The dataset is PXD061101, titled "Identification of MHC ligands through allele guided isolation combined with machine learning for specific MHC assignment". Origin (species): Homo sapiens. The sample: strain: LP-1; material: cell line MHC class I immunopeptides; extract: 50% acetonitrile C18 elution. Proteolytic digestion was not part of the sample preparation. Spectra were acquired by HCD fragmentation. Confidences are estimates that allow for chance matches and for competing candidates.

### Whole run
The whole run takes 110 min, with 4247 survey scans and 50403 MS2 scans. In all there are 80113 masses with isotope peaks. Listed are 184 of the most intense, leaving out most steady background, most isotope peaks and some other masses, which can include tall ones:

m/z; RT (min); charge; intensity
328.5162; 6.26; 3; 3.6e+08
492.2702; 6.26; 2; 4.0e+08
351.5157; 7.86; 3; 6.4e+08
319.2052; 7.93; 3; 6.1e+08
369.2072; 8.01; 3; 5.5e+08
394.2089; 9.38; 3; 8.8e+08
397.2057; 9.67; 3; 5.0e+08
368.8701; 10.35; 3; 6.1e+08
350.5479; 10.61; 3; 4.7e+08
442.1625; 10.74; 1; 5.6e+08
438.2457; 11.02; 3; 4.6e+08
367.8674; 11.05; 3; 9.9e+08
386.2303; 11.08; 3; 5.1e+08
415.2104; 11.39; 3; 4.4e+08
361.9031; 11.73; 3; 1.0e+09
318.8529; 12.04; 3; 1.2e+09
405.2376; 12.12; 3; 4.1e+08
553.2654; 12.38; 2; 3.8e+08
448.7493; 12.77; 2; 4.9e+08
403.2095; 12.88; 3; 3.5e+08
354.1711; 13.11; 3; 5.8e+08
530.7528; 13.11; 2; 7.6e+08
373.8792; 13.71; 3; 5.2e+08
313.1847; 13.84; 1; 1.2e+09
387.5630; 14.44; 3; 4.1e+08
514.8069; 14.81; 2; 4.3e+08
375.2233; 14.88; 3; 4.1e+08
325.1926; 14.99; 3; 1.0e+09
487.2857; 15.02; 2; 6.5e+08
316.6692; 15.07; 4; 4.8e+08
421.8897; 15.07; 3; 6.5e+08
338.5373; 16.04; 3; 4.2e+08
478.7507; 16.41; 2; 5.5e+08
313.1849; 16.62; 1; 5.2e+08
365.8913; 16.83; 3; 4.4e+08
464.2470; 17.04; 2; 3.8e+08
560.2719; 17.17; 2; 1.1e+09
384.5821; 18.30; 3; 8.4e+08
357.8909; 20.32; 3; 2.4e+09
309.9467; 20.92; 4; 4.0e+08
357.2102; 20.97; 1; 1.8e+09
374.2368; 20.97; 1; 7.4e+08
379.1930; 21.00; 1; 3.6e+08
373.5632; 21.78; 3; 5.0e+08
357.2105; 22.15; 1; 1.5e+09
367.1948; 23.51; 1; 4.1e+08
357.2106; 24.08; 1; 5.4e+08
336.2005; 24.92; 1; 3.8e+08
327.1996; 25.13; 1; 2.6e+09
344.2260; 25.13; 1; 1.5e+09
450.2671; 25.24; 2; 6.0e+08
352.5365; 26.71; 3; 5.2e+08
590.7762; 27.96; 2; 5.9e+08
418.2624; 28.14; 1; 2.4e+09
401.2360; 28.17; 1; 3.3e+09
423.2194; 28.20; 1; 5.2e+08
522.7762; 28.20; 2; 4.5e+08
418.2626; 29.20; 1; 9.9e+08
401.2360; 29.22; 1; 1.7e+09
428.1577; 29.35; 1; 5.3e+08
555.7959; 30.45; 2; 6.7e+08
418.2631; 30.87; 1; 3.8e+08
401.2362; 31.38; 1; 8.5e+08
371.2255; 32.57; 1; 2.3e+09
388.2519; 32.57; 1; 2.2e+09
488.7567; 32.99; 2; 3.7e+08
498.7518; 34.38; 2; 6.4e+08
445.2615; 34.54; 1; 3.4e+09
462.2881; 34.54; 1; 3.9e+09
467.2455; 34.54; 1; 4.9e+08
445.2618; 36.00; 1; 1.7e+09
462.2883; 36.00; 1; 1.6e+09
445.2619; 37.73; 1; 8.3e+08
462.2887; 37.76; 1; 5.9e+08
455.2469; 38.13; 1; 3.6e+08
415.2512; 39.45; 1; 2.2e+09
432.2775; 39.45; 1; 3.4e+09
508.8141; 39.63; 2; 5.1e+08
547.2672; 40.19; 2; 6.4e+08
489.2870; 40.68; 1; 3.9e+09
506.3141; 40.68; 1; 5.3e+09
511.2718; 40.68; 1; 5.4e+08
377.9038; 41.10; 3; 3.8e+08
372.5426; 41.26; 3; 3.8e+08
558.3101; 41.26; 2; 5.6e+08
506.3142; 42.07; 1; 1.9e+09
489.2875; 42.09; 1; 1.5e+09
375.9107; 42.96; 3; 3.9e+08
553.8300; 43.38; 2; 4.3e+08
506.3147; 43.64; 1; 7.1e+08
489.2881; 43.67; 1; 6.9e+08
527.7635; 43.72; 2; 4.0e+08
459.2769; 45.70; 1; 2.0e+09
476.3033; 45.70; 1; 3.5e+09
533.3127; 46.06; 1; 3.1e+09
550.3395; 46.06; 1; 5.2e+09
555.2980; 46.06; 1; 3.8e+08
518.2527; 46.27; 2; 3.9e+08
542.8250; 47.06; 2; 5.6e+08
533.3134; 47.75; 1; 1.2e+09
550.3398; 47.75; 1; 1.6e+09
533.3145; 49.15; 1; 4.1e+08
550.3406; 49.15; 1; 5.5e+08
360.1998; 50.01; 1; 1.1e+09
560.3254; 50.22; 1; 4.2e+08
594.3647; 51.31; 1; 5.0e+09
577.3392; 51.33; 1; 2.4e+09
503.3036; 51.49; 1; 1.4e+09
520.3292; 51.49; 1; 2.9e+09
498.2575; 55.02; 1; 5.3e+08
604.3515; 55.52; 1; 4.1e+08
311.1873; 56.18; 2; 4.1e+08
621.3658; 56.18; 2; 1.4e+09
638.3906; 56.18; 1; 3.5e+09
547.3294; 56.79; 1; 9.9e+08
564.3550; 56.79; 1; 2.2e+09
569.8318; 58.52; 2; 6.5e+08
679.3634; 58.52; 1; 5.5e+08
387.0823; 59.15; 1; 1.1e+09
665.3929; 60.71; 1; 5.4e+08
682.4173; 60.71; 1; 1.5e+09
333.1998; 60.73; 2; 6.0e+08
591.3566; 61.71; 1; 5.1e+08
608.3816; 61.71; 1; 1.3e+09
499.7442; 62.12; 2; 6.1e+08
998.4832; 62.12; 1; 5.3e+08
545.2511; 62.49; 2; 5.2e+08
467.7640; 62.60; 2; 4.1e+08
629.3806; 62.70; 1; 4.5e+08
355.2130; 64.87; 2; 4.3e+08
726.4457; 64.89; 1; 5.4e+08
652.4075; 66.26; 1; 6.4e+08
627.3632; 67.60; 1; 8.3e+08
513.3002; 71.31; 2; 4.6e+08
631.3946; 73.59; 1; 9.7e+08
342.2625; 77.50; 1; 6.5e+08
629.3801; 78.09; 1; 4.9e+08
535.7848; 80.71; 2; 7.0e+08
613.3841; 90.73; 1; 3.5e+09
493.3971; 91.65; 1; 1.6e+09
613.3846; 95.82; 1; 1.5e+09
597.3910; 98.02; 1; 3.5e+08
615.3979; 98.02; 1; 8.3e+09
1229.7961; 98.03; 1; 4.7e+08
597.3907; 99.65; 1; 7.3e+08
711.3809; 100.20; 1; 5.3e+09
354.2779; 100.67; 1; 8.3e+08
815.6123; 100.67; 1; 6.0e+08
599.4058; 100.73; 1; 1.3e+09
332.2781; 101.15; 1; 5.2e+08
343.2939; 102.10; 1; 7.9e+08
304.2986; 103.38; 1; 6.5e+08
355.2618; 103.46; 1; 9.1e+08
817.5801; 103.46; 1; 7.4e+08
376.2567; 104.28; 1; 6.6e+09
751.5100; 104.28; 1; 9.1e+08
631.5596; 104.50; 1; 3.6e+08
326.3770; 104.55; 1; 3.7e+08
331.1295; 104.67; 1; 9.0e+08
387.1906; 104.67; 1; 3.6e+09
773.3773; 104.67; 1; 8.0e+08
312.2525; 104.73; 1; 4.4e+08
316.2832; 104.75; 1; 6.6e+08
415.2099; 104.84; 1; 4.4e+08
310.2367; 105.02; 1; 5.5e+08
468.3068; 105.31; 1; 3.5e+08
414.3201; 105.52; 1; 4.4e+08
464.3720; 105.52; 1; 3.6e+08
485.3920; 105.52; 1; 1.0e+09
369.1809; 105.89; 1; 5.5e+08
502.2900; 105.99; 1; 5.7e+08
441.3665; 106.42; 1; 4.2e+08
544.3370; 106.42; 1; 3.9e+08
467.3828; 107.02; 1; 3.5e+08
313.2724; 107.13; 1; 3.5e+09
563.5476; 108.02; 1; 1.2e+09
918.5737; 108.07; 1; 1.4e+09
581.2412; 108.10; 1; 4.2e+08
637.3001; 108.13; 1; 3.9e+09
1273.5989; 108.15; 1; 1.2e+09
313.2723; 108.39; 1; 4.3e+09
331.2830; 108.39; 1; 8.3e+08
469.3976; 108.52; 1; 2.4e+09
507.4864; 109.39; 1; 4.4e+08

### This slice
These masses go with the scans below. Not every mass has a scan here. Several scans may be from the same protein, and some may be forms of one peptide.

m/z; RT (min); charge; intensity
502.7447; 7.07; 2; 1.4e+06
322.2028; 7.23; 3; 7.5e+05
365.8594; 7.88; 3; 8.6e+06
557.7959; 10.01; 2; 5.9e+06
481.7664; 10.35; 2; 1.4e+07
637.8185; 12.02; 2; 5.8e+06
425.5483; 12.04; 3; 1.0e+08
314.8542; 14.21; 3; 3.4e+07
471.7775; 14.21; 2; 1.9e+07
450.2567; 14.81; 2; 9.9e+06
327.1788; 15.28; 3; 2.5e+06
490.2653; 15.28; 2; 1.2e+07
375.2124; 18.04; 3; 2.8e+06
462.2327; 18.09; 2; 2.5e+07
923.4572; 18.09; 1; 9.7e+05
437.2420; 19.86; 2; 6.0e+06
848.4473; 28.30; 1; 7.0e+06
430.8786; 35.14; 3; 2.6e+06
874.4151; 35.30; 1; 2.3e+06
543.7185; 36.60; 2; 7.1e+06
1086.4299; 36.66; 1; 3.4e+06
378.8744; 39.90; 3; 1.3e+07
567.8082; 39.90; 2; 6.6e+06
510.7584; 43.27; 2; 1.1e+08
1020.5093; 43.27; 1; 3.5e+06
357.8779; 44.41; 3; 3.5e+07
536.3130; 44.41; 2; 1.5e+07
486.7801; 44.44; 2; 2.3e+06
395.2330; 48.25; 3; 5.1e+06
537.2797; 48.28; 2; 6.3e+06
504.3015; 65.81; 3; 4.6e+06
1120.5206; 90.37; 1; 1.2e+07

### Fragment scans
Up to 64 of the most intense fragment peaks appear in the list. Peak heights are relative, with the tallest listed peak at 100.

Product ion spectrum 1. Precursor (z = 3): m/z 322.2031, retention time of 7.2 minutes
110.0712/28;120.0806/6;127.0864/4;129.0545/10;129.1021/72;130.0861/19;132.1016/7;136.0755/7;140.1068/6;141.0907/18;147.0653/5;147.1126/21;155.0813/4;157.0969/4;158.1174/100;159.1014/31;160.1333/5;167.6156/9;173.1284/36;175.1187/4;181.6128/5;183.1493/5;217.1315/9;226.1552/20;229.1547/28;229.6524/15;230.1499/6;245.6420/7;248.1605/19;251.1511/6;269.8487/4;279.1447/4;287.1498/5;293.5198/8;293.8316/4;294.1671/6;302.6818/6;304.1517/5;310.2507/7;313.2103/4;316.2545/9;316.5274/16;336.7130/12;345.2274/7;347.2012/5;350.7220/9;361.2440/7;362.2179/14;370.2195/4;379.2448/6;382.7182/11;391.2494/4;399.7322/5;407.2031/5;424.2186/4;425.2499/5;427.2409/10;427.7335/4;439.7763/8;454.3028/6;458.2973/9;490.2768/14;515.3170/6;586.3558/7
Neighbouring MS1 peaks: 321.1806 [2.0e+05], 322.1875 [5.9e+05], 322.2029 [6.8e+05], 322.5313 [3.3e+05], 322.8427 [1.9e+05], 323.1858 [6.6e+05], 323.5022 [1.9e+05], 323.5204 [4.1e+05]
Matches:
#1 KIHAGPITK [very strong]
Protein: 26S proteasome regulatory subunit 10B (PSMC6, P62333)
Annotated peaks:
mz,ion
110.0712,immonium H
129.1021,y(1)-H2O
130.0861,y(1)-NH3
147.1126,y(1)
181.6128,b(3)-NH3^2+
217.1315,b(4)-NH3^2+
229.6524,y(4)^2+
230.1499,y(2)-H2O
245.6420,b(5)-NH3^2+
248.1605,y(2)
294.1671,b(6)-NH3^2+
302.6818,b(6)^2+
316.5274,parent-NH3^3+
361.2440,y(3)
379.2448,b(3)
458.2973,y(4)
490.2768,b(5)-NH3
515.3170,y(5)
586.3558,y(6)

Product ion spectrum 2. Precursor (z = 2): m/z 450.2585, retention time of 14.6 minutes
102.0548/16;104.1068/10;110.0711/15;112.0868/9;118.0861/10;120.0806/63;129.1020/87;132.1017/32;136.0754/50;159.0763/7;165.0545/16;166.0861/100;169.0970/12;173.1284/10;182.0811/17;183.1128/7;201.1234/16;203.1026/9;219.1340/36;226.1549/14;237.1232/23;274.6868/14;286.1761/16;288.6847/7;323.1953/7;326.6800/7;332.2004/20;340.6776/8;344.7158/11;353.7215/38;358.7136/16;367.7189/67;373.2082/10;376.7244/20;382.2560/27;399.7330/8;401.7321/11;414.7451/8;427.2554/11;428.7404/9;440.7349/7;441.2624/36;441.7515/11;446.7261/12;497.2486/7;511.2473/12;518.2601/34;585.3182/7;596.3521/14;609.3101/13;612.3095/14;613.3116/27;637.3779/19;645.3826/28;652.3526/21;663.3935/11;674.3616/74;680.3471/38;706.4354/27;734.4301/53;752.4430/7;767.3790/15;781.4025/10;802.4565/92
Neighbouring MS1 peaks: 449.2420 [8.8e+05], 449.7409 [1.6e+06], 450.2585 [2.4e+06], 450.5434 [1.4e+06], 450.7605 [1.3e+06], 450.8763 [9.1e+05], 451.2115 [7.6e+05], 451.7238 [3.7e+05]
Matches:
#1 PKRPPSAF [very strong]
Protein: High mobility group protein B1 (HMGB1, P09429) (or a close relative)
Annotated peaks:
mz,ion
112.0868,immonium R-NH3
120.0806,immonium F
159.0763,internal-SA
166.0861,y(1)
226.1549,b(2)
237.1232,y(2)
288.6847,b(5)^2+
323.1953,b(6)-H2O^2+
332.2004,b(6)^2+
358.7136,b(7)-H2O^2+
367.7189,b(7)^2+
382.2560,b(3)
401.7321,y(7)^2+
518.2601,y(5)
645.3826,b(6)-H2O
663.3935,b(6)
674.3616,y(6)
706.4354,a(7)
734.4301,b(7)
802.4565,y(7)

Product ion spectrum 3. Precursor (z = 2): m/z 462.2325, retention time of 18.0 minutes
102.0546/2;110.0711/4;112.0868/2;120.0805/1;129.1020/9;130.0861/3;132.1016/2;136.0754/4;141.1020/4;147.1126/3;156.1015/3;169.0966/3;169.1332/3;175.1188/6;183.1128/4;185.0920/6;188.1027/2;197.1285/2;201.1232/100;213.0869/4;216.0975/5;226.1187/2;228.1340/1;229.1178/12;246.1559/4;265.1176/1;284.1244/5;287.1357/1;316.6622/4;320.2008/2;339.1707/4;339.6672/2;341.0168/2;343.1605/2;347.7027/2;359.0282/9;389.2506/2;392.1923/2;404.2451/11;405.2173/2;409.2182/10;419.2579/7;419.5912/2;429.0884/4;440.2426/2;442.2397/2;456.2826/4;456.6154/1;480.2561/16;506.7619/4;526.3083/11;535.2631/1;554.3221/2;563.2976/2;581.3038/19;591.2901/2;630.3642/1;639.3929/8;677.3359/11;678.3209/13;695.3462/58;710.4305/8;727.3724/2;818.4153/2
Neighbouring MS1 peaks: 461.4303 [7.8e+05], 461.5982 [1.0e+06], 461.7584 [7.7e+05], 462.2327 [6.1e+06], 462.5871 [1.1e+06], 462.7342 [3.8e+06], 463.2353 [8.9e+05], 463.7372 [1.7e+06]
Matches:
#1 DINTAYAR [very strong]
Protein: MICOS complex subunit MIC60 (IMMT, Q16891)
Annotated peaks:
mz,ion
112.0868,immonium R-NH3
136.0754,immonium Y
175.1188,y(1)
188.1027,internal-NT-CO
201.1232,a(2)
216.0975,internal-NT
228.1340,internal-IN
229.1178,b(2)
246.1559,y(2)
287.1357,internal-NTA
339.1707,y(6)-H2O^2+
339.6672,y(6)-NH3^2+
343.1605,b(3)
392.1923,y(3)-NH3
409.2182,y(3)
480.2561,y(4)
563.2976,y(5)-H2O
581.3038,y(5)
677.3359,y(6)-H2O
695.3462,y(6)

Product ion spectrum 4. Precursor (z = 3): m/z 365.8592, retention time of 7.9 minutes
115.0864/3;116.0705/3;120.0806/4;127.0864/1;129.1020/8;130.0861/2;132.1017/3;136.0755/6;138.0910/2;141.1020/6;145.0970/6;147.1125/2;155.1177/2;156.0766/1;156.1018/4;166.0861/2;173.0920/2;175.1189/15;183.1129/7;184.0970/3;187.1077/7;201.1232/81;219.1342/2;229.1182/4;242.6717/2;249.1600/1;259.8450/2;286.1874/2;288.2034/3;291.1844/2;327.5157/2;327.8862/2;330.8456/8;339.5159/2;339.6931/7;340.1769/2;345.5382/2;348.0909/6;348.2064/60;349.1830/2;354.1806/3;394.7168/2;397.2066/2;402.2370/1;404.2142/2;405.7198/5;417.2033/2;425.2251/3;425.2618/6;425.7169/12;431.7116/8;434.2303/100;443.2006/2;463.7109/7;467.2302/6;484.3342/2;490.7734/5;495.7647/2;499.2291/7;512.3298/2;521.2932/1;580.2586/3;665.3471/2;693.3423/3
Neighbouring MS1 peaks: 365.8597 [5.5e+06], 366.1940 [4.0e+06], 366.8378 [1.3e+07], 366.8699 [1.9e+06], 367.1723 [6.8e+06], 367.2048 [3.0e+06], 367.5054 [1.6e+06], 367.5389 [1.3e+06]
Matches:
#1 DLGDNRHLR [very strong]
Protein: Reticulon-4 receptor-like 2 (RTN4RL2, Q86UN3)
Annotated peaks:
mz,ion
175.1189,y(1)
201.1232,a(2)
229.1182,b(2)
288.2034,y(2)
291.1844,y(4)^2+
327.5157,y(8)^3+
339.6931,y(5)-NH3^2+
348.2064,y(5)^2+
397.2066,y(6)-NH3^2+
405.7198,y(6)^2+
425.2251,y(7)-H2O^2+
425.2618,y(3)
425.7169,y(7)-NH3^2+
434.2303,y(7)^2+
443.2006,internal-GDNR
490.7734,y(8)^2+
521.2932,internal-NRHL

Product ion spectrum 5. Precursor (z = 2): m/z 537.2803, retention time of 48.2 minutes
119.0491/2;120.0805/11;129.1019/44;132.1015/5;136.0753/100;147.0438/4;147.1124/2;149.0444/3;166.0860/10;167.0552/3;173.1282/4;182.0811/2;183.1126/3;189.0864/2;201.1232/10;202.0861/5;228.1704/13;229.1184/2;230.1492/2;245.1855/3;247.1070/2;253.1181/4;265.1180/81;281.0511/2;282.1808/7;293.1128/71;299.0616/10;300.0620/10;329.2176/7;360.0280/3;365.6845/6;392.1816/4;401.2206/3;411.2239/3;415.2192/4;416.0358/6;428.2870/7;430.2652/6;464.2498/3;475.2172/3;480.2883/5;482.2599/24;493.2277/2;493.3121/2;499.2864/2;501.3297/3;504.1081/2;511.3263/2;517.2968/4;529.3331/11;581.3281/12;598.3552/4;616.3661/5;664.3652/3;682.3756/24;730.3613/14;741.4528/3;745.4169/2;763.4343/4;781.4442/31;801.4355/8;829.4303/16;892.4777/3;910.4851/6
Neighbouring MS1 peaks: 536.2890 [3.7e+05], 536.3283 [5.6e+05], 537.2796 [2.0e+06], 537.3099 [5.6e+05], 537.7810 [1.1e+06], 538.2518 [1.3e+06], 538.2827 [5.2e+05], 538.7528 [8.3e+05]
Matches:
#1 YEVTVKTSF [very strong]
Protein: GPI inositol-deacylase (PGAP1, Q75T13)
Annotated peaks:
mz,ion
120.0805,immonium F
136.0753,immonium Y
166.0860,y(1)
173.1282,internal-VT-CO
183.1126,internal-VT-H2O
189.0864,internal-TS
201.1232,internal-VT
228.1704,internal-VK
229.1184,internal-EV
230.1492,internal-KT
253.1181,y(2)
265.1180,a(2)
293.1128,b(2)
329.2176,internal-TVK
392.1816,b(3)
411.2239,b(7)^2+
428.2870,internal-VTVK
430.2652,internal-TVKT
464.2498,y(4)-H2O
475.2172,b(4)-H2O
482.2599,y(4)
493.2277,b(4)
581.3281,y(5)
664.3652,y(6)-H2O
682.3756,y(6)
763.4343,y(7)-H2O
781.4442,y(7)
892.4777,y(8)-H2O
910.4851,y(8)

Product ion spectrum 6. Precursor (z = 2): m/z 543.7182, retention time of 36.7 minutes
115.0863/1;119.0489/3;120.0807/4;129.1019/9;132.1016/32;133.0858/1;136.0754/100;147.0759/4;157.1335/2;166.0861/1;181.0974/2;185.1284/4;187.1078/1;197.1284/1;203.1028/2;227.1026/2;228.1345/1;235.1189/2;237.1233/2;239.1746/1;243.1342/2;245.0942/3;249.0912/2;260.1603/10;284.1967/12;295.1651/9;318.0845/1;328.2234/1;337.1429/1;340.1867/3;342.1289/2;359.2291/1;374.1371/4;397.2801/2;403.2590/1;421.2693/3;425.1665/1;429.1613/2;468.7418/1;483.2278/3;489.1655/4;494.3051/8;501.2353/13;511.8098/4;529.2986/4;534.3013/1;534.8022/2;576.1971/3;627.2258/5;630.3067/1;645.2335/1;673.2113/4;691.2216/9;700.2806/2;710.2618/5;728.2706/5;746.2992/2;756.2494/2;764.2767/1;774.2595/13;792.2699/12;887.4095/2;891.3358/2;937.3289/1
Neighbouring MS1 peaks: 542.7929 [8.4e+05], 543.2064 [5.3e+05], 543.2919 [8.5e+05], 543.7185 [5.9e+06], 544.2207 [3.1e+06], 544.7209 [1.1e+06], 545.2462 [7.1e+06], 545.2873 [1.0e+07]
Matches:
#1 M(ox)PEDSDTYL [very strong]
Protein: Spliceosome RNA helicase DDX39B (DDX39B, Q13838) (or a close relative)
Annotated peaks:
mz,ion
132.1016,y(1)
136.0754,immonium Y
181.0974,b(2)-CH4SO
227.1026,internal-PE
245.0942,b(2)
295.1651,y(2)
342.1289,internal-PED
374.1371,b(3)
425.1665,b(4)-CH4SO
429.1613,internal-PEDS
489.1655,b(4)
576.1971,b(5)
627.2258,b(6)-CH4SO
645.2335,internal-PEDSDT
673.2113,b(6)-H2O
691.2216,b(6)
728.2706,b(7)-CH4SO
764.2767,a(7)
774.2595,b(7)-H2O
792.2699,b(7)
891.3358,b(8)-CH4SO
937.3289,b(8)-H2O

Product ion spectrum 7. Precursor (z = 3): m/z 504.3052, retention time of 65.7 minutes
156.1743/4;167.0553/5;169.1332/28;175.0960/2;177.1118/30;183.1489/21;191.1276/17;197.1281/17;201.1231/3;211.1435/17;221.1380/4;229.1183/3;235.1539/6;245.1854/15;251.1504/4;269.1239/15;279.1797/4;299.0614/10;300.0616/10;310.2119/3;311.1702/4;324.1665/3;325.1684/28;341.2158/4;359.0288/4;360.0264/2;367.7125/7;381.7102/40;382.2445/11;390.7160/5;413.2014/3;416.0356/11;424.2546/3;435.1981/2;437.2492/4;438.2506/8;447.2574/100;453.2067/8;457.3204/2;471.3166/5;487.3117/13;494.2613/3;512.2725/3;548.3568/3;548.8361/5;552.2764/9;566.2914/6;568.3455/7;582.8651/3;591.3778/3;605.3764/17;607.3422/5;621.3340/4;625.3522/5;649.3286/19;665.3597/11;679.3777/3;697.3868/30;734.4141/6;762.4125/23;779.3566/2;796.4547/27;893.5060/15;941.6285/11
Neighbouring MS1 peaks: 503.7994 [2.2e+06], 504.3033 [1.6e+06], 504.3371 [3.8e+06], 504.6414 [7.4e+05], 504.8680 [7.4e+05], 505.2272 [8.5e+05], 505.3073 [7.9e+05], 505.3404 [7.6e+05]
Matches: no peptide assigned

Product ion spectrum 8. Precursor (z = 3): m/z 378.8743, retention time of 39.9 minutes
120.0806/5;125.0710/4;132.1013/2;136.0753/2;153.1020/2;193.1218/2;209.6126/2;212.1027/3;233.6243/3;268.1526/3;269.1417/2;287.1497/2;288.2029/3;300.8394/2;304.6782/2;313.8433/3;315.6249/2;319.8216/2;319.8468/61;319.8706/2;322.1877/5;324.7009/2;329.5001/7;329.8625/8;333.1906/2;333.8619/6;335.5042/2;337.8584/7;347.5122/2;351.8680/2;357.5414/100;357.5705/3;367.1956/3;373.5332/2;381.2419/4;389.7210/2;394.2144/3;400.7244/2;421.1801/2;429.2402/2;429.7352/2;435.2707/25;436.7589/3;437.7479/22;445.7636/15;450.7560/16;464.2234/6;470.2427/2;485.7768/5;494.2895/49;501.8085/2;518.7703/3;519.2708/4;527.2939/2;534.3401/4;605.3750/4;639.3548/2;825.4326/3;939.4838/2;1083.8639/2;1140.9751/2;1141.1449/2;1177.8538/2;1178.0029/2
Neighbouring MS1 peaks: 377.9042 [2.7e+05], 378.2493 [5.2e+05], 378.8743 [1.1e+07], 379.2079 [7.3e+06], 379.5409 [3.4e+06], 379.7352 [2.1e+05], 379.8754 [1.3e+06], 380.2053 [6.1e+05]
Matches:
#1 M(ox)PERAVFRL [very strong]
Protein: Myb-binding protein 1A (MYBBP1A, Q9BQG0)
Annotated peaks:
mz,ion
120.0806,immonium F
132.1013,y(1)
288.2029,y(2)
329.8625,y(8)^3+
357.5414,parent-CH4SO^3+
381.2419,y(6)^2+
435.2707,y(3)
436.7589,y(7)-H2O^2+
445.7636,y(7)^2+
485.7768,y(8)-NH3^2+
494.2895,y(8)^2+
534.3401,y(4)
605.3750,y(5)

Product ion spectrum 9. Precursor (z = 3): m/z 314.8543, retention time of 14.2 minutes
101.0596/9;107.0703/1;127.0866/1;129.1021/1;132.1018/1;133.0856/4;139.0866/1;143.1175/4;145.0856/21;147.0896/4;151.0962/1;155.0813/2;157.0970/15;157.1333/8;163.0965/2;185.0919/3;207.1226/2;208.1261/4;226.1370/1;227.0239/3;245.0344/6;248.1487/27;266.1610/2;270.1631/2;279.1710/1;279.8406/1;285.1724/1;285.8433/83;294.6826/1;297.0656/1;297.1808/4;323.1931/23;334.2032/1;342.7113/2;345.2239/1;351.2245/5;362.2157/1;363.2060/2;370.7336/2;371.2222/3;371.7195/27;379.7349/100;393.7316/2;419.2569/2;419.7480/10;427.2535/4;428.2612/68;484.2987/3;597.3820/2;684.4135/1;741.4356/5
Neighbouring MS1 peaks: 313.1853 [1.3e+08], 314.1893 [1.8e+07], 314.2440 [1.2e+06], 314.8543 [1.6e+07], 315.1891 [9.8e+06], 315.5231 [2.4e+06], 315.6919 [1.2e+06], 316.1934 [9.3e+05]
Matches:
#1 SPGSLRRGL [strong]
Protein: Rho guanine nucleotide exchange factor 26 (ARHGEF26, Q96DR7)
Annotated peaks:
mz,ion
127.0866,internal-PG-CO
132.1018,y(1)
155.0813,internal-PG
157.0970,a(2)
185.0919,b(2)
285.8433,y(8)^3+
342.7113,y(6)-NH3^2+
345.2239,y(3)
351.2245,y(6)^2+
370.7336,y(7)-H2O^2+
371.2222,y(7)-NH3^2+
379.7349,y(7)^2+
419.2569,y(8)-H2O^2+
419.7480,y(8)-NH3^2+
428.2612,y(8)^2+
484.2987,y(4)-NH3
597.3820,y(5)-NH3
684.4135,y(6)-NH3
741.4356,y(7)-NH3

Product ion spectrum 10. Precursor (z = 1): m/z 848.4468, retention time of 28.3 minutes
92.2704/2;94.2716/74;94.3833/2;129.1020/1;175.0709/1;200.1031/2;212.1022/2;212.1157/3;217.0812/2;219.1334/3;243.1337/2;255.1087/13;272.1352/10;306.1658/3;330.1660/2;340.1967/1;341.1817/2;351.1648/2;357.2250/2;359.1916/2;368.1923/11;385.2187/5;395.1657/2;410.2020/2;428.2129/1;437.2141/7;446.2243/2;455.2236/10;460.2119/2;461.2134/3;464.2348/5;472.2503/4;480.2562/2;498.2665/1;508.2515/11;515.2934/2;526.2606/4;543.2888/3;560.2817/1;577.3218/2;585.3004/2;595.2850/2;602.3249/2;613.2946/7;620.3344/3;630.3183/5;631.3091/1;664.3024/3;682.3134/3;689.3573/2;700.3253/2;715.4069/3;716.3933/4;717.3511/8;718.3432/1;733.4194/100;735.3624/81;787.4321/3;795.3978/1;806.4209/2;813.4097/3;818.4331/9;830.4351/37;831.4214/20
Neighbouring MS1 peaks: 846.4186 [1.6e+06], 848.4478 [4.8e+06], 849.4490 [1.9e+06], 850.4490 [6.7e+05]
Matches:
#1 DRLSASSL [very strong]
Protein: Heterogeneous nuclear ribonucleoprotein U (HNRNPU, Q00839)
Annotated peaks:
mz,ion
175.0709,internal-SS
219.1334,y(2)
272.1352,b(2)
306.1658,y(3)
357.2250,a(3)
359.1916,y(4)-H2O
385.2187,b(3)
446.2243,y(5)-H2O
455.2236,b(4)-NH3
464.2348,y(5)
472.2503,b(4)
515.2934,a(5)
526.2606,b(5)-NH3
543.2888,b(5)
577.3218,y(6)
602.3249,a(6)
613.2946,b(6)-NH3
630.3183,b(6)
689.3573,a(7)
700.3253,b(7)-NH3
715.4069,y(7)-H2O
716.3933,y(7)-NH3
717.3511,b(7)
733.4194,y(7)
830.4351,parent-H2O
831.4214,parent-NH3

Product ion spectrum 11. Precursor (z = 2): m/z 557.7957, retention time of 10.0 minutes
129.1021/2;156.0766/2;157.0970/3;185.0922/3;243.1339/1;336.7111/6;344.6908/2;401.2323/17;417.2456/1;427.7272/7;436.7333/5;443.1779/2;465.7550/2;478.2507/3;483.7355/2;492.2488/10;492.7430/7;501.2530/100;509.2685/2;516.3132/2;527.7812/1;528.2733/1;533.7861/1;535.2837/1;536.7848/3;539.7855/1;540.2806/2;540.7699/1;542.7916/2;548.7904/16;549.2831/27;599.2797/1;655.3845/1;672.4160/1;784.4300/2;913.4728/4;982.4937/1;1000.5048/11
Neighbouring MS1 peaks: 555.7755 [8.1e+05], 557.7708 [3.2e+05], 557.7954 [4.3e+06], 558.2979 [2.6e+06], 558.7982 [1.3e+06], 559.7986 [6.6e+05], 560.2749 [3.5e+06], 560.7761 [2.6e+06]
Matches:
#1 PSEERVREI [very strong]
Protein: Ribonucleoside-diphosphate reductase subunit M2 (RRM2, P31350) (or a close relative)
Annotated peaks:
mz,ion
157.0970,a(2)
185.0922,b(2)
243.1339,y(2)-H2O
336.7111,y(5)^2+
401.2323,y(6)^2+
417.2456,y(3)
427.7272,b(7)^2+
443.1779,b(4)
465.7550,y(7)^2+
483.7355,b(8)-NH3^2+
492.2488,b(8)^2+
509.2685,y(8)^2+
516.3132,y(4)
548.7904,parent-H2O^2+
549.2831,parent-NH3^2+
599.2797,b(5)
655.3845,y(5)-NH3
672.4160,y(5)
784.4300,y(6)-NH3
913.4728,y(7)-NH3
1000.5048,y(8)-NH3

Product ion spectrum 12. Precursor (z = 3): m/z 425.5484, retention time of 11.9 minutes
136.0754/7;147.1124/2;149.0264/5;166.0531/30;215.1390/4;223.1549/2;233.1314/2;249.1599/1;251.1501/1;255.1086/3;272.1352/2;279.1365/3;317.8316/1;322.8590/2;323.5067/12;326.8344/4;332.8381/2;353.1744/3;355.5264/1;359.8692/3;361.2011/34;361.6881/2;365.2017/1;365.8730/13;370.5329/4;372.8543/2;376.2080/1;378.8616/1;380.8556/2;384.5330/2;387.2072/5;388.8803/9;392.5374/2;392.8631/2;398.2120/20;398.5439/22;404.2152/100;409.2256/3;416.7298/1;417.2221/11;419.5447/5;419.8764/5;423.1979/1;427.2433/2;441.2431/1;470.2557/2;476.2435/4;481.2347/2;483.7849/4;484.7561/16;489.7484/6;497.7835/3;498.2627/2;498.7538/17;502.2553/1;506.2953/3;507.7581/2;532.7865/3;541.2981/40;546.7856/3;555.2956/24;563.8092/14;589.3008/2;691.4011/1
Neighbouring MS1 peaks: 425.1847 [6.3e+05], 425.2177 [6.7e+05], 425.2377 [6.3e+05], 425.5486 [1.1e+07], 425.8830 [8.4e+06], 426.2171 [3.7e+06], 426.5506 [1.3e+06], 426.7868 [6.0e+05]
Matches:
#1 DRYNRKYLM(ox) [very strong]
Protein: Protein spinster homolog 1 (SPNS1, Q9H2V7)
Annotated peaks:
mz,ion
136.0754,immonium Y
166.0531,y(1)
215.1390,y(2)-CH4SO
255.1086,b(2)-NH3
272.1352,b(2)
279.1365,y(2)
353.1744,b(5)^2+
387.2072,y(8)^3+
404.2152,parent-CH4SO^3+
417.2221,b(6)^2+
419.5447,parent-H2O^3+
419.8764,parent-NH3^3+
470.2557,y(7)-CH4SO^2+
489.7484,b(7)-H2O^2+
498.7538,b(7)^2+
502.2553,y(7)^2+
506.2953,y(4)-CH4SO
546.7856,b(8)-NH3^2+
555.2956,b(8)^2+

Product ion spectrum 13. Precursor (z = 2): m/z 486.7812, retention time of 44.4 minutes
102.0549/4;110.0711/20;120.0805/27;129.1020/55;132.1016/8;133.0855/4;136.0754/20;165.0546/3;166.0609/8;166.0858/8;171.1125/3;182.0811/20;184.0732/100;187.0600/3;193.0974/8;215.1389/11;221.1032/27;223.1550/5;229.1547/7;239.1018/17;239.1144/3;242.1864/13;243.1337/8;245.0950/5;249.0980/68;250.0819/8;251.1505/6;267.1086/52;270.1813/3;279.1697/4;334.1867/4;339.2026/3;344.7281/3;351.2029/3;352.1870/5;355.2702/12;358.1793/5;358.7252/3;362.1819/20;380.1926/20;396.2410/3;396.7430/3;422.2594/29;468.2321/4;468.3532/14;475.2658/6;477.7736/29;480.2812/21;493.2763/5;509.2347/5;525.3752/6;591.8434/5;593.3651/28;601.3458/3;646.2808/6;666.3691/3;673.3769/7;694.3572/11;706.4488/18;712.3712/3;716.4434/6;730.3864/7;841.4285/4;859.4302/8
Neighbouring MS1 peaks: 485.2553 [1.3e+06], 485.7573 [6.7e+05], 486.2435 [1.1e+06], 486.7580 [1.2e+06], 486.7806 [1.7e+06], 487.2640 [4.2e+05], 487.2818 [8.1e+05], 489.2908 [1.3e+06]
Matches:
#1 EHILKIGY [very strong]
Protein: Cytosolic 5'-nucleotidase 3A (NT5C3A, Q9H0P0)
Annotated peaks:
mz,ion
102.0549,a(1)
110.0711,immonium H
136.0754,immonium Y
171.1125,internal-IG
182.0811,y(1)
223.1550,internal-HI-CO
239.1018,y(2)
239.1144,a(2)
242.1864,internal-LK
249.0980,b(2)-H2O
251.1505,internal-HI
267.1086,b(2)
352.1870,y(3)
355.2702,internal-ILK
358.7252,b(6)-H2O^2+
362.1819,b(3)-H2O
380.1926,b(3)
396.2410,b(7)^2+
422.2594,y(7)^2+
468.3532,internal-ILKI
475.2658,b(4)-H2O
477.7736,parent-H2O^2+
480.2812,y(4)
493.2763,b(4)
593.3651,y(5)
706.4488,y(6)
716.4434,b(6)-H2O

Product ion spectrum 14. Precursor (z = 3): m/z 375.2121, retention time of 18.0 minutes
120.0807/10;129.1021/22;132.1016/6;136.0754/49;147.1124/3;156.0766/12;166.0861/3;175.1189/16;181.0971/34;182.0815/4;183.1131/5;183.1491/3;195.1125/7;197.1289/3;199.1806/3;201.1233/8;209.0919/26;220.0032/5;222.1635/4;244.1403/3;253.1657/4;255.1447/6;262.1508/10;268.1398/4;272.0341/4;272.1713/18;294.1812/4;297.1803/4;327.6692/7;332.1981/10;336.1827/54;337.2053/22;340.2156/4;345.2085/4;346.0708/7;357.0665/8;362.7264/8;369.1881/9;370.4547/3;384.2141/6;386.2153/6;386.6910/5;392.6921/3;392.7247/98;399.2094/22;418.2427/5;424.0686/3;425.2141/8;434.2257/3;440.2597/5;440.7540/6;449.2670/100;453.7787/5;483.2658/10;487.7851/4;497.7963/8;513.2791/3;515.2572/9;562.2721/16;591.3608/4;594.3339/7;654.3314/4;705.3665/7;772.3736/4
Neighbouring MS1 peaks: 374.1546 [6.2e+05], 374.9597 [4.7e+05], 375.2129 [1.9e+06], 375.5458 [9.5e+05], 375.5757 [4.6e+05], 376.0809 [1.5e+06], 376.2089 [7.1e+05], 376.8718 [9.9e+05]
Matches:
#1 EPLLRENPR [very strong]
Protein: Ribonucleoside-diphosphate reductase subunit M2 (RRM2, P31350)
Annotated peaks:
mz,ion
175.1189,y(1)
209.0919,b(2)-H2O
255.1447,y(2)-NH3
262.1508,y(6)^3+
272.1713,y(2)
327.6692,y(5)-NH3^2+
332.1981,y(8)^3+
336.1827,y(5)^2+
369.1881,y(3)-NH3
384.2141,y(6)-NH3^2+
386.2153,y(3)
392.7247,y(6)^2+
440.2597,y(7)-H2O^2+
440.7540,y(7)-NH3^2+
449.2670,y(7)^2+
497.7963,y(8)^2+
513.2791,internal-LREN
515.2572,y(4)
591.3608,b(5)-H2O
654.3314,y(5)-NH3

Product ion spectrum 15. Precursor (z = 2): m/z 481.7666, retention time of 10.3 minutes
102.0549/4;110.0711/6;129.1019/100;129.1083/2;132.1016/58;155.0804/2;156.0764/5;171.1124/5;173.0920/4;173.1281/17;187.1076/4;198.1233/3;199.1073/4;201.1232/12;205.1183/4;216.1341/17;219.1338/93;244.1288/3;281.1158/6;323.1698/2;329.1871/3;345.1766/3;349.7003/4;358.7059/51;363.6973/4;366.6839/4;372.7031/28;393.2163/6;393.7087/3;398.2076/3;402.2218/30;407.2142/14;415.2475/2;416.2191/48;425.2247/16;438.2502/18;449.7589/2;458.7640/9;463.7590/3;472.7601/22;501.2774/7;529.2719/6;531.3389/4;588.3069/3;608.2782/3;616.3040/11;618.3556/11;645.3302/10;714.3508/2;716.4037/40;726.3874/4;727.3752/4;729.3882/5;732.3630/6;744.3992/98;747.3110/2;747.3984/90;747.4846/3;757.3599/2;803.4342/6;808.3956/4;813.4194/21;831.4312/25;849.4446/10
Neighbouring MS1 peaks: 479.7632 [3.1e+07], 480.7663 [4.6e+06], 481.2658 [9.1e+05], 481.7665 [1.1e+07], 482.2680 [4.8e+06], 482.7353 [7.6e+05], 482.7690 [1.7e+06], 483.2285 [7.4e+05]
Matches:
#1 SKERSGVSL [very strong]
Protein: Histone H1.4 (H1-4, P10412) (or a close relative)
Annotated peaks:
mz,ion
102.0549,immonium E
132.1016,y(1)
187.1076,internal-VS
198.1233,b(2)-H2O
199.1073,b(2)-NH3
201.1232,y(2)-H2O
216.1341,b(2)
219.1338,y(2)
244.1288,internal-SGV
323.1698,b(6)^2+
345.1766,b(3)
363.6973,b(7)-H2O^2+
372.7031,b(7)^2+
407.2142,b(8)-H2O^2+
416.2191,b(8)^2+
438.2502,y(8)^2+
472.7601,parent-H2O^2+
501.2774,b(4)
588.3069,b(5)
618.3556,y(6)
645.3302,b(6)
716.4037,a(7)
726.3874,b(7)-H2O
727.3752,b(7)-NH3
729.3882,y(7)-H2O
744.3992,b(7)
747.3984,y(7)
803.4342,a(8)
813.4194,b(8)-H2O
831.4312,b(8)

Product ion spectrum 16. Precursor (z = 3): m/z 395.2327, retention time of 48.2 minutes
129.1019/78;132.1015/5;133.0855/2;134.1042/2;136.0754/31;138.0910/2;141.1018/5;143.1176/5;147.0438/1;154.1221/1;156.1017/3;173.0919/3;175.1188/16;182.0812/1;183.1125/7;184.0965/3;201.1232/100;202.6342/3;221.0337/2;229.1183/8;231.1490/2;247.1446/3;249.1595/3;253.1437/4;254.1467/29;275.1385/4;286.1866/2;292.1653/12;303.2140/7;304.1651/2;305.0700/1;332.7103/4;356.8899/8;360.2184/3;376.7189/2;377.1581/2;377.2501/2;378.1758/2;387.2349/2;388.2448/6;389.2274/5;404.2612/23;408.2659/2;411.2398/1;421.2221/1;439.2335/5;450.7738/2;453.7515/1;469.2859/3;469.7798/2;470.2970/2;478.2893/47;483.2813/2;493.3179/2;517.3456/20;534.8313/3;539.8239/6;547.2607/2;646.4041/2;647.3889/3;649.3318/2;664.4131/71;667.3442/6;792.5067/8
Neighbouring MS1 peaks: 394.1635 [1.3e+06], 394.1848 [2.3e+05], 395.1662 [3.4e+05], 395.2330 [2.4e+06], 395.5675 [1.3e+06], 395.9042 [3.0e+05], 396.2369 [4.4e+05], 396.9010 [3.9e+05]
Matches:
#1 DLYKFLTKR [very strong]
Protein: EF-hand calcium-binding domain-containing protein 7 (EFCAB7, A8K855)
Annotated peaks:
mz,ion
136.0754,immonium Y
175.1188,y(1)
201.1232,a(2)
202.6342,y(3)^2+
229.1183,b(2)
286.1866,y(2)-NH3
292.1653,internal-YK
303.2140,y(2)
332.7103,y(5)^2+
356.8899,y(8)^3+
387.2349,y(3)-NH3
388.2448,y(6)-NH3^2+
389.2274,parent-H2O^3+
404.2612,y(3)
439.2335,internal-YKF
469.2859,y(7)-H2O^2+
469.7798,y(7)-NH3^2+
478.2893,y(7)^2+
517.3456,y(4)
534.8313,y(8)^2+
646.4041,y(5)-H2O
647.3889,y(5)-NH3
649.3318,b(5)-H2O
664.4131,y(5)
667.3442,b(5)
792.5067,y(6)

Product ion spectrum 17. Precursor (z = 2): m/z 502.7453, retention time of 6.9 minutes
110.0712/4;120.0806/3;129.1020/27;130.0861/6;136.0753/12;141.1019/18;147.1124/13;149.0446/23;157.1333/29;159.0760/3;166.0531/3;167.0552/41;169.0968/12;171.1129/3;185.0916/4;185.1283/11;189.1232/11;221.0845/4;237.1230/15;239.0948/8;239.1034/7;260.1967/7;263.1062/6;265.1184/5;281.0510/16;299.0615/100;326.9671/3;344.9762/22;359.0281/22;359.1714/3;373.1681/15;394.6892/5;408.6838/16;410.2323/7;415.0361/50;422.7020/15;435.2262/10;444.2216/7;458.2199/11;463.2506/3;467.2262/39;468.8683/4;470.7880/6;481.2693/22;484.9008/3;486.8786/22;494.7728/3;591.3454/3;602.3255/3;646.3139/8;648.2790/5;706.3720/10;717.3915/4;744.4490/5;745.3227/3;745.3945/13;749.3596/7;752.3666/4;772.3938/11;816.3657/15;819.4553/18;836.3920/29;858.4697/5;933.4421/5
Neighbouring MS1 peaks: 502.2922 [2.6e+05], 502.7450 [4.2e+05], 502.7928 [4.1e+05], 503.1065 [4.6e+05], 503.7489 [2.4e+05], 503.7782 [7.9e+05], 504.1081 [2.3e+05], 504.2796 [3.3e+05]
Matches:
#1 APSM(ox)DRAAVA [very strong]
Protein: Cytosolic 5'-nucleotidase 3A (NT5C3A, Q9H0P0)
Annotated peaks:
mz,ion
141.1019,a(2)
169.0968,b(2)
171.1129,y(2)-H2O
189.1232,y(2)
373.1681,b(7)^2+
408.6838,b(8)^2+
435.2262,y(9)-CH4SO^2+
458.2199,b(9)^2+
467.2262,y(9)^2+
602.3255,y(6)
745.3227,b(7)
749.3596,y(7)
752.3666,b(8)-CH4SO
772.3938,y(8)-CH4SO
816.3657,b(8)
836.3920,y(8)
933.4421,y(9)

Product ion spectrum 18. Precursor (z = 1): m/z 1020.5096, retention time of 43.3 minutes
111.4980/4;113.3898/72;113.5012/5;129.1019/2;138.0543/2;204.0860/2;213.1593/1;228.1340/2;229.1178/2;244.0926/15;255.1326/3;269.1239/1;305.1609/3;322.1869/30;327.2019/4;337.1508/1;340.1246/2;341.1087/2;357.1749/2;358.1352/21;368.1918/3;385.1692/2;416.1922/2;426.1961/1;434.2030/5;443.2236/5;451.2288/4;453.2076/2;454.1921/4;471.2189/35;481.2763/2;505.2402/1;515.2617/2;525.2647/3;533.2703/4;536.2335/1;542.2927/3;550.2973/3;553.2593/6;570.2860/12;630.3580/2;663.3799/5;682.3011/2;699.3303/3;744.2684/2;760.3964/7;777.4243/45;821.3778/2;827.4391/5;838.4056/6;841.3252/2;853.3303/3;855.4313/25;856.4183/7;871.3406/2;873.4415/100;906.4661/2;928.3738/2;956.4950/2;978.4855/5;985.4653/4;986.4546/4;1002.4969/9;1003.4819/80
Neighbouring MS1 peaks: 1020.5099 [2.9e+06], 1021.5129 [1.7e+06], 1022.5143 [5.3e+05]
Matches:
#1 NENLVERF [very strong]
Protein: Ribonucleoside-diphosphate reductase subunit M2 (RRM2, P31350) (or a close relative)
Annotated peaks:
mz,ion
213.1593,internal-LV
228.1340,internal-NL
229.1178,internal-VE
244.0926,b(2)
322.1869,y(2)
327.2019,internal-NLV
357.1749,internal-ENL
358.1352,b(3)
443.2236,a(4)
451.2288,y(3)
453.2076,b(4)-H2O
454.1921,b(4)-NH3
471.2189,b(4)
533.2703,y(4)-NH3
542.2927,a(5)
550.2973,y(4)
553.2593,b(5)-NH3
570.2860,b(5)
663.3799,y(5)
682.3011,b(6)-NH3
699.3303,b(6)
760.3964,y(6)-NH3
777.4243,y(6)
827.4391,a(7)
838.4056,b(7)-NH3
855.4313,b(7)
906.4661,y(7)
1002.4969,parent-H2O
1003.4819,parent-NH3

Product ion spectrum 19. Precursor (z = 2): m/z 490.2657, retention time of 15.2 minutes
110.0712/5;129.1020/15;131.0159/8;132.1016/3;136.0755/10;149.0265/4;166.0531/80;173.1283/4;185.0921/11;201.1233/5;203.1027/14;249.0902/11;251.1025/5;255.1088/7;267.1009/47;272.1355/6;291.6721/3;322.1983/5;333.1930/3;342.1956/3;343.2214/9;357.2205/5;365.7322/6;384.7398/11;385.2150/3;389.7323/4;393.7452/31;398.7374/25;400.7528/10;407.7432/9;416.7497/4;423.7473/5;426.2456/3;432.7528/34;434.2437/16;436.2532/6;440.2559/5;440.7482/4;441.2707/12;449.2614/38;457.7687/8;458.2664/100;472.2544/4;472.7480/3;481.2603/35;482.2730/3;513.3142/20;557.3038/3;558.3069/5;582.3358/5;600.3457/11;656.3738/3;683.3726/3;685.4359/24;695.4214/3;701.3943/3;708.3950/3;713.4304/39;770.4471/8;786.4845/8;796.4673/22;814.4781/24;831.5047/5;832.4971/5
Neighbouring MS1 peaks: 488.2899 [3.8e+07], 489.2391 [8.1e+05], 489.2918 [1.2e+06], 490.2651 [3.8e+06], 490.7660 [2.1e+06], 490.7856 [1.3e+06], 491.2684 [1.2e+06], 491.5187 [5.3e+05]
Matches:
#1 DRLKSLTM(ox) [very strong]
Protein: Protein zyg-11 homolog A (ZYG11A, Q6WRX3) (or a close relative)
Annotated peaks:
mz,ion
166.0531,y(1)
173.1283,internal-SL-CO
201.1233,internal-SL
203.1027,y(2)-CH4SO
249.0902,y(2)-H2O
255.1088,b(2)-NH3
267.1009,y(2)
272.1355,b(2)
291.6721,b(5)-H2O^2+
357.2205,b(6)^2+
385.2150,b(3)
398.7374,b(7)-H2O^2+
400.7528,y(7)-CH4SO^2+
407.7432,b(7)^2+
423.7473,y(7)-H2O^2+
432.7528,y(7)^2+
458.2664,parent-CH4SO^2+
481.2603,parent-H2O^2+
513.3142,b(4)
582.3358,b(5)-H2O
600.3457,b(5)
685.4359,a(6)
695.4214,b(6)-H2O
708.3950,y(6)
713.4304,b(6)
786.4845,a(7)
796.4673,b(7)-H2O
814.4781,b(7)

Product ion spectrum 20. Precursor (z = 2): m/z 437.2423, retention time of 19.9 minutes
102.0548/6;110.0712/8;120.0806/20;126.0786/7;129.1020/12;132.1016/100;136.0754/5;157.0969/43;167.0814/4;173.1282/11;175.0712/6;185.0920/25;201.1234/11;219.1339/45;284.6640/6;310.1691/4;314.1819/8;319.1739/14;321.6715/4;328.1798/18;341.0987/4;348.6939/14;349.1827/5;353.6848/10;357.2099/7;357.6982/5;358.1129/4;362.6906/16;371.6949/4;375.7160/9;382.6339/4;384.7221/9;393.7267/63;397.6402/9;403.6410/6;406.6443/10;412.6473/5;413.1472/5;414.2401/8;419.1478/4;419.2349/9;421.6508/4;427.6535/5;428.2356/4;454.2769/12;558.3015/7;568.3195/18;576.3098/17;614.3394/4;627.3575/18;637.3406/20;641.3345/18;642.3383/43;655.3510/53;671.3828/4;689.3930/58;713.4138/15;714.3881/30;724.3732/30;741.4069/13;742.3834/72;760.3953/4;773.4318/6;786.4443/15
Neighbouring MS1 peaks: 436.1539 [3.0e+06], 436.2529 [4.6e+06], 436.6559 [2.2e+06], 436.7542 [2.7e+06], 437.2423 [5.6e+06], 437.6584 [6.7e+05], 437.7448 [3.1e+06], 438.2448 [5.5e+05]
Matches:
#1 SPLRGGSSL [very strong]
Protein: Ephrin-A4 (EFNA4, P52798)
Annotated peaks:
mz,ion
132.1016,y(1)
157.0969,a(2)
167.0814,b(2)-H2O
175.0712,internal-SS
185.0920,b(2)
201.1234,y(2)-H2O
219.1339,y(2)
284.6640,b(6)^2+
319.1739,b(7)-H2O^2+
328.1798,b(7)^2+
362.6906,b(8)-H2O^2+
371.6949,b(8)^2+
384.7221,y(8)-H2O^2+
393.7267,y(8)^2+
428.2356,parent-H2O^2+
454.2769,b(4)
558.3015,y(6)-H2O
568.3195,b(6)
576.3098,y(6)
627.3575,a(7)
637.3406,b(7)-H2O
655.3510,b(7)
671.3828,y(7)-H2O
689.3930,y(7)
714.3881,a(8)
724.3732,b(8)-H2O
742.3834,b(8)
786.4443,y(8)

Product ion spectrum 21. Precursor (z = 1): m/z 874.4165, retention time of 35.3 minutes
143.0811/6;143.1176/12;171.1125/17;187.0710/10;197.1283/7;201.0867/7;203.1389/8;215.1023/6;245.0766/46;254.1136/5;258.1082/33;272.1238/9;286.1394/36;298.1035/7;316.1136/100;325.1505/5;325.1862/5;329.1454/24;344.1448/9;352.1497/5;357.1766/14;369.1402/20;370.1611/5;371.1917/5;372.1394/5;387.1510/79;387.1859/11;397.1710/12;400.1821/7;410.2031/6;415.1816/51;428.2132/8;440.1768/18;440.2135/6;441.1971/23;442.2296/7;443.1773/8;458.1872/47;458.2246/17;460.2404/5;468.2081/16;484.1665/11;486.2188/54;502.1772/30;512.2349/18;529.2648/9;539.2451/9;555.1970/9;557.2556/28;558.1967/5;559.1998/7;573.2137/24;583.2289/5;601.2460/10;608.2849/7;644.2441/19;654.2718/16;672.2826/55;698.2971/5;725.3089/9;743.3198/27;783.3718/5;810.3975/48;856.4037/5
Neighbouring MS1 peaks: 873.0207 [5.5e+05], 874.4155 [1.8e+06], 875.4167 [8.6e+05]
Matches:
#1 AVDEAADAL [very strong]
Protein: MICOS complex subunit MIC60 (IMMT, Q16891)
Annotated peaks:
mz,ion
143.1176,a(2)
171.1125,b(2)
203.1389,y(2)
254.1136,internal-EAA-H2O
258.1082,internal-AAD
272.1238,internal-EAA
286.1394,b(3)
298.1035,internal-DEA-H2O
316.1136,internal-DEA
329.1454,internal-AADA
344.1448,internal-VDE
371.1917,y(4)-H2O
387.1510,internal-DEAA
387.1859,a(4)
397.1710,b(4)-H2O
415.1816,b(4)
442.2296,y(5)-H2O
458.2246,a(5)
460.2404,y(5)
468.2081,b(5)-H2O
486.2188,b(5)
529.2648,a(6)
539.2451,b(6)-H2O
557.2556,b(6)
654.2718,b(7)-H2O
672.2826,b(7)
725.3089,b(8)-H2O
743.3198,b(8)
856.4037,parent-H2O

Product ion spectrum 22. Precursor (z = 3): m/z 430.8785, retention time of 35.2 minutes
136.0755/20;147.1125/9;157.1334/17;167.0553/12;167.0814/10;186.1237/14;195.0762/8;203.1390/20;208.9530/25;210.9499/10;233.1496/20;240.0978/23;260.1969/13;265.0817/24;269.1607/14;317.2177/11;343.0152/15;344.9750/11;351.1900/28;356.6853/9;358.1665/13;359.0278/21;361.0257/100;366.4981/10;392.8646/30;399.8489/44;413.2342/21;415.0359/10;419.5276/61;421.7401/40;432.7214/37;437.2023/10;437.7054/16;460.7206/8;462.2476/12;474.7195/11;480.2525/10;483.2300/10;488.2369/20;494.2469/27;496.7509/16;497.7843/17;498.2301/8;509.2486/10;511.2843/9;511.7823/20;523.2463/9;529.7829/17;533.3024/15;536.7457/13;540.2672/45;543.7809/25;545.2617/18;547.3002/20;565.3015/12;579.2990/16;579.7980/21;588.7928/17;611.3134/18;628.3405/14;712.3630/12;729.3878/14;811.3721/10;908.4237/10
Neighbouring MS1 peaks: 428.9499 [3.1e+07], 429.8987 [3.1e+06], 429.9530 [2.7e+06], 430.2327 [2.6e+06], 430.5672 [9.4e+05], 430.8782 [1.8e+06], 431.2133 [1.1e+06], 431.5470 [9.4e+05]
Matches:
#1 NPSQYRFEHL [very strong]
Protein: GTP-binding protein 2 (GTPBP2, Q9BX10)
Annotated peaks:
mz,ion
136.0755,immonium Y
195.0762,b(2)-NH3
269.1607,y(2)
351.1900,y(5)^2+
392.8646,y(9)^3+
432.7214,y(6)^2+
488.2369,y(7)-NH3^2+
496.7509,y(7)^2+
540.2672,y(8)^2+
588.7928,y(9)^2+

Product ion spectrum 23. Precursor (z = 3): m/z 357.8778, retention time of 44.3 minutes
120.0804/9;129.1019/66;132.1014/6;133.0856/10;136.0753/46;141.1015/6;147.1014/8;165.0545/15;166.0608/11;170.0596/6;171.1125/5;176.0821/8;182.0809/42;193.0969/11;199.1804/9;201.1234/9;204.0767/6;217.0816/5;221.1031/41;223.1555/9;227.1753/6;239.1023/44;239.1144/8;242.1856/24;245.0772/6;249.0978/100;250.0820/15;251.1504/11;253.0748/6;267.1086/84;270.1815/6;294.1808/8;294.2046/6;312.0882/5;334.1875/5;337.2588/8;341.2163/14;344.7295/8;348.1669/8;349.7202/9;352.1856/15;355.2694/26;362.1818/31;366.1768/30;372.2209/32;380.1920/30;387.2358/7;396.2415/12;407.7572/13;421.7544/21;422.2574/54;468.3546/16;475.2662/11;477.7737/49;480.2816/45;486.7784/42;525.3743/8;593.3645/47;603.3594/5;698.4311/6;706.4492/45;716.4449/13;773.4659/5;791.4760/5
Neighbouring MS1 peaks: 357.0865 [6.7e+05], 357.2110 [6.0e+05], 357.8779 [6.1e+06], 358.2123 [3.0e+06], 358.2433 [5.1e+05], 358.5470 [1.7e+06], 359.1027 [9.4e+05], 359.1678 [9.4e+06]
Relative to scan 13, this peptide measures about 99.06 Da heavier. The peaks in common include scan 13's y(1), y(2), y(3), y(4), y(5), y(6) and y(7)^2+. Moved by the same mass: scan 13's b(2) to 366.1768 (b(3) here).
Matches:
#1 VEHILKIGY [very strong]
Protein: Cytosolic 5'-nucleotidase 3A (NT5C3A, Q9H0P0)
Annotated peaks:
mz,ion
136.0753,immonium Y
182.0809,y(1)
201.1234,a(2)
239.1023,y(2)
348.1669,b(3)-H2O
352.1856,y(3)
355.2694,internal-ILK
362.1818,internal-EHI-H2O
366.1768,b(3)
380.1920,internal-EHI
422.2574,y(7)^2+
468.3546,internal-ILKI
477.7737,y(8)-H2O^2+
480.2816,y(4)
486.7784,y(8)^2+
593.3645,y(5)
706.4492,y(6)

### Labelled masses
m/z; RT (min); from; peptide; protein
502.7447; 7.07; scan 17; APSM(ox)DRAAVA; NT5C3A
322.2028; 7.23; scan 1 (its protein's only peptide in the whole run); KIHAGPITK; PSMC6 (rests on one peptide)
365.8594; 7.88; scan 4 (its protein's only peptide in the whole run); DLGDNRHLR; RTN4RL2 (rests on one peptide)
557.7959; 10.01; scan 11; PSEERVREI; RRM2 (or a close relative)
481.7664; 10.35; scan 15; SKERSGVSL; H1-4 (or a close relative)
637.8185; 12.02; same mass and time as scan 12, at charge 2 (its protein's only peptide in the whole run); DRYNRKYLM(ox); SPNS1 (rests on one peptide)
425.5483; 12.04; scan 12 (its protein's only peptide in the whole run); DRYNRKYLM(ox); SPNS1 (rests on one peptide)
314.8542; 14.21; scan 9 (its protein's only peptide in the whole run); SPGSLRRGL; ARHGEF26 (rests on one peptide)
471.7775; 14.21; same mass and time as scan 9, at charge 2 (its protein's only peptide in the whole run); SPGSLRRGL; ARHGEF26 (rests on one peptide)
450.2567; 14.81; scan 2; PKRPPSAF; HMGB1 (or a close relative)
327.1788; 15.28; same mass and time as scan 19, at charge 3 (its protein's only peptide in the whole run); DRLKSLTM(ox); ZYG11A (or a close relative) (rests on one peptide)
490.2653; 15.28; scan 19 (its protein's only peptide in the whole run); DRLKSLTM(ox); ZYG11A (or a close relative) (rests on one peptide)
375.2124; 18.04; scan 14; EPLLRENPR; RRM2
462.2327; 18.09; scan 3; DINTAYAR; IMMT
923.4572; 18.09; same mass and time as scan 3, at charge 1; DINTAYAR; IMMT
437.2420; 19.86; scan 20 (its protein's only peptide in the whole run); SPLRGGSSL; EFNA4 (rests on one peptide)
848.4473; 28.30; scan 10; DRLSASSL; HNRNPU
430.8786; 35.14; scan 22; NPSQYRFEHL; GTPBP2
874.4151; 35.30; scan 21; AVDEAADAL; IMMT
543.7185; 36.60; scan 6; M(ox)PEDSDTYL; DDX39B (or a close relative)
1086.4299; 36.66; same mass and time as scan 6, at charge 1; M(ox)PEDSDTYL; DDX39B (or a close relative)
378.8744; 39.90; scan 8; M(ox)PERAVFRL; MYBBP1A
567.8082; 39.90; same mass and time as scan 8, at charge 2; M(ox)PERAVFRL; MYBBP1A
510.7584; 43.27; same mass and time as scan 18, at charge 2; NENLVERF; RRM2 (or a close relative)
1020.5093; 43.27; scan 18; NENLVERF; RRM2 (or a close relative)
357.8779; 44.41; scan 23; VEHILKIGY; NT5C3A
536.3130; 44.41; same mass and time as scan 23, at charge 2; VEHILKIGY; NT5C3A
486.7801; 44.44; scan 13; EHILKIGY; NT5C3A
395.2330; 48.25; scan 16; DLYKFLTKR; EFCAB7
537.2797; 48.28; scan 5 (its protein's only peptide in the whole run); YEVTVKTSF; PGAP1 (rests on one peptide)
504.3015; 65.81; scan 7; unknown; -
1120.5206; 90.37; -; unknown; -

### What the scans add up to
- Scans 3 and 21: 2 peptides of MICOS complex subunit MIC60 (IMMT, Q16891). These scans cover residues 287-295 and 538-545 of its 758 residues.
- Scans 11, 14 and 18: 3 peptides of Ribonucleoside-diphosphate reductase subunit M2 (RRM2, P31350). These scans cover residues 70-78, 142-149 and 284-292 of its 389 residues. 2 of the peptides could also come from a close relative.
- Scans 13, 17 and 23: 3 peptides of Cytosolic 5'-nucleotidase 3A (NT5C3A, Q9H0P0). These scans cover residues 3-12 and 291-299 of its 336 residues.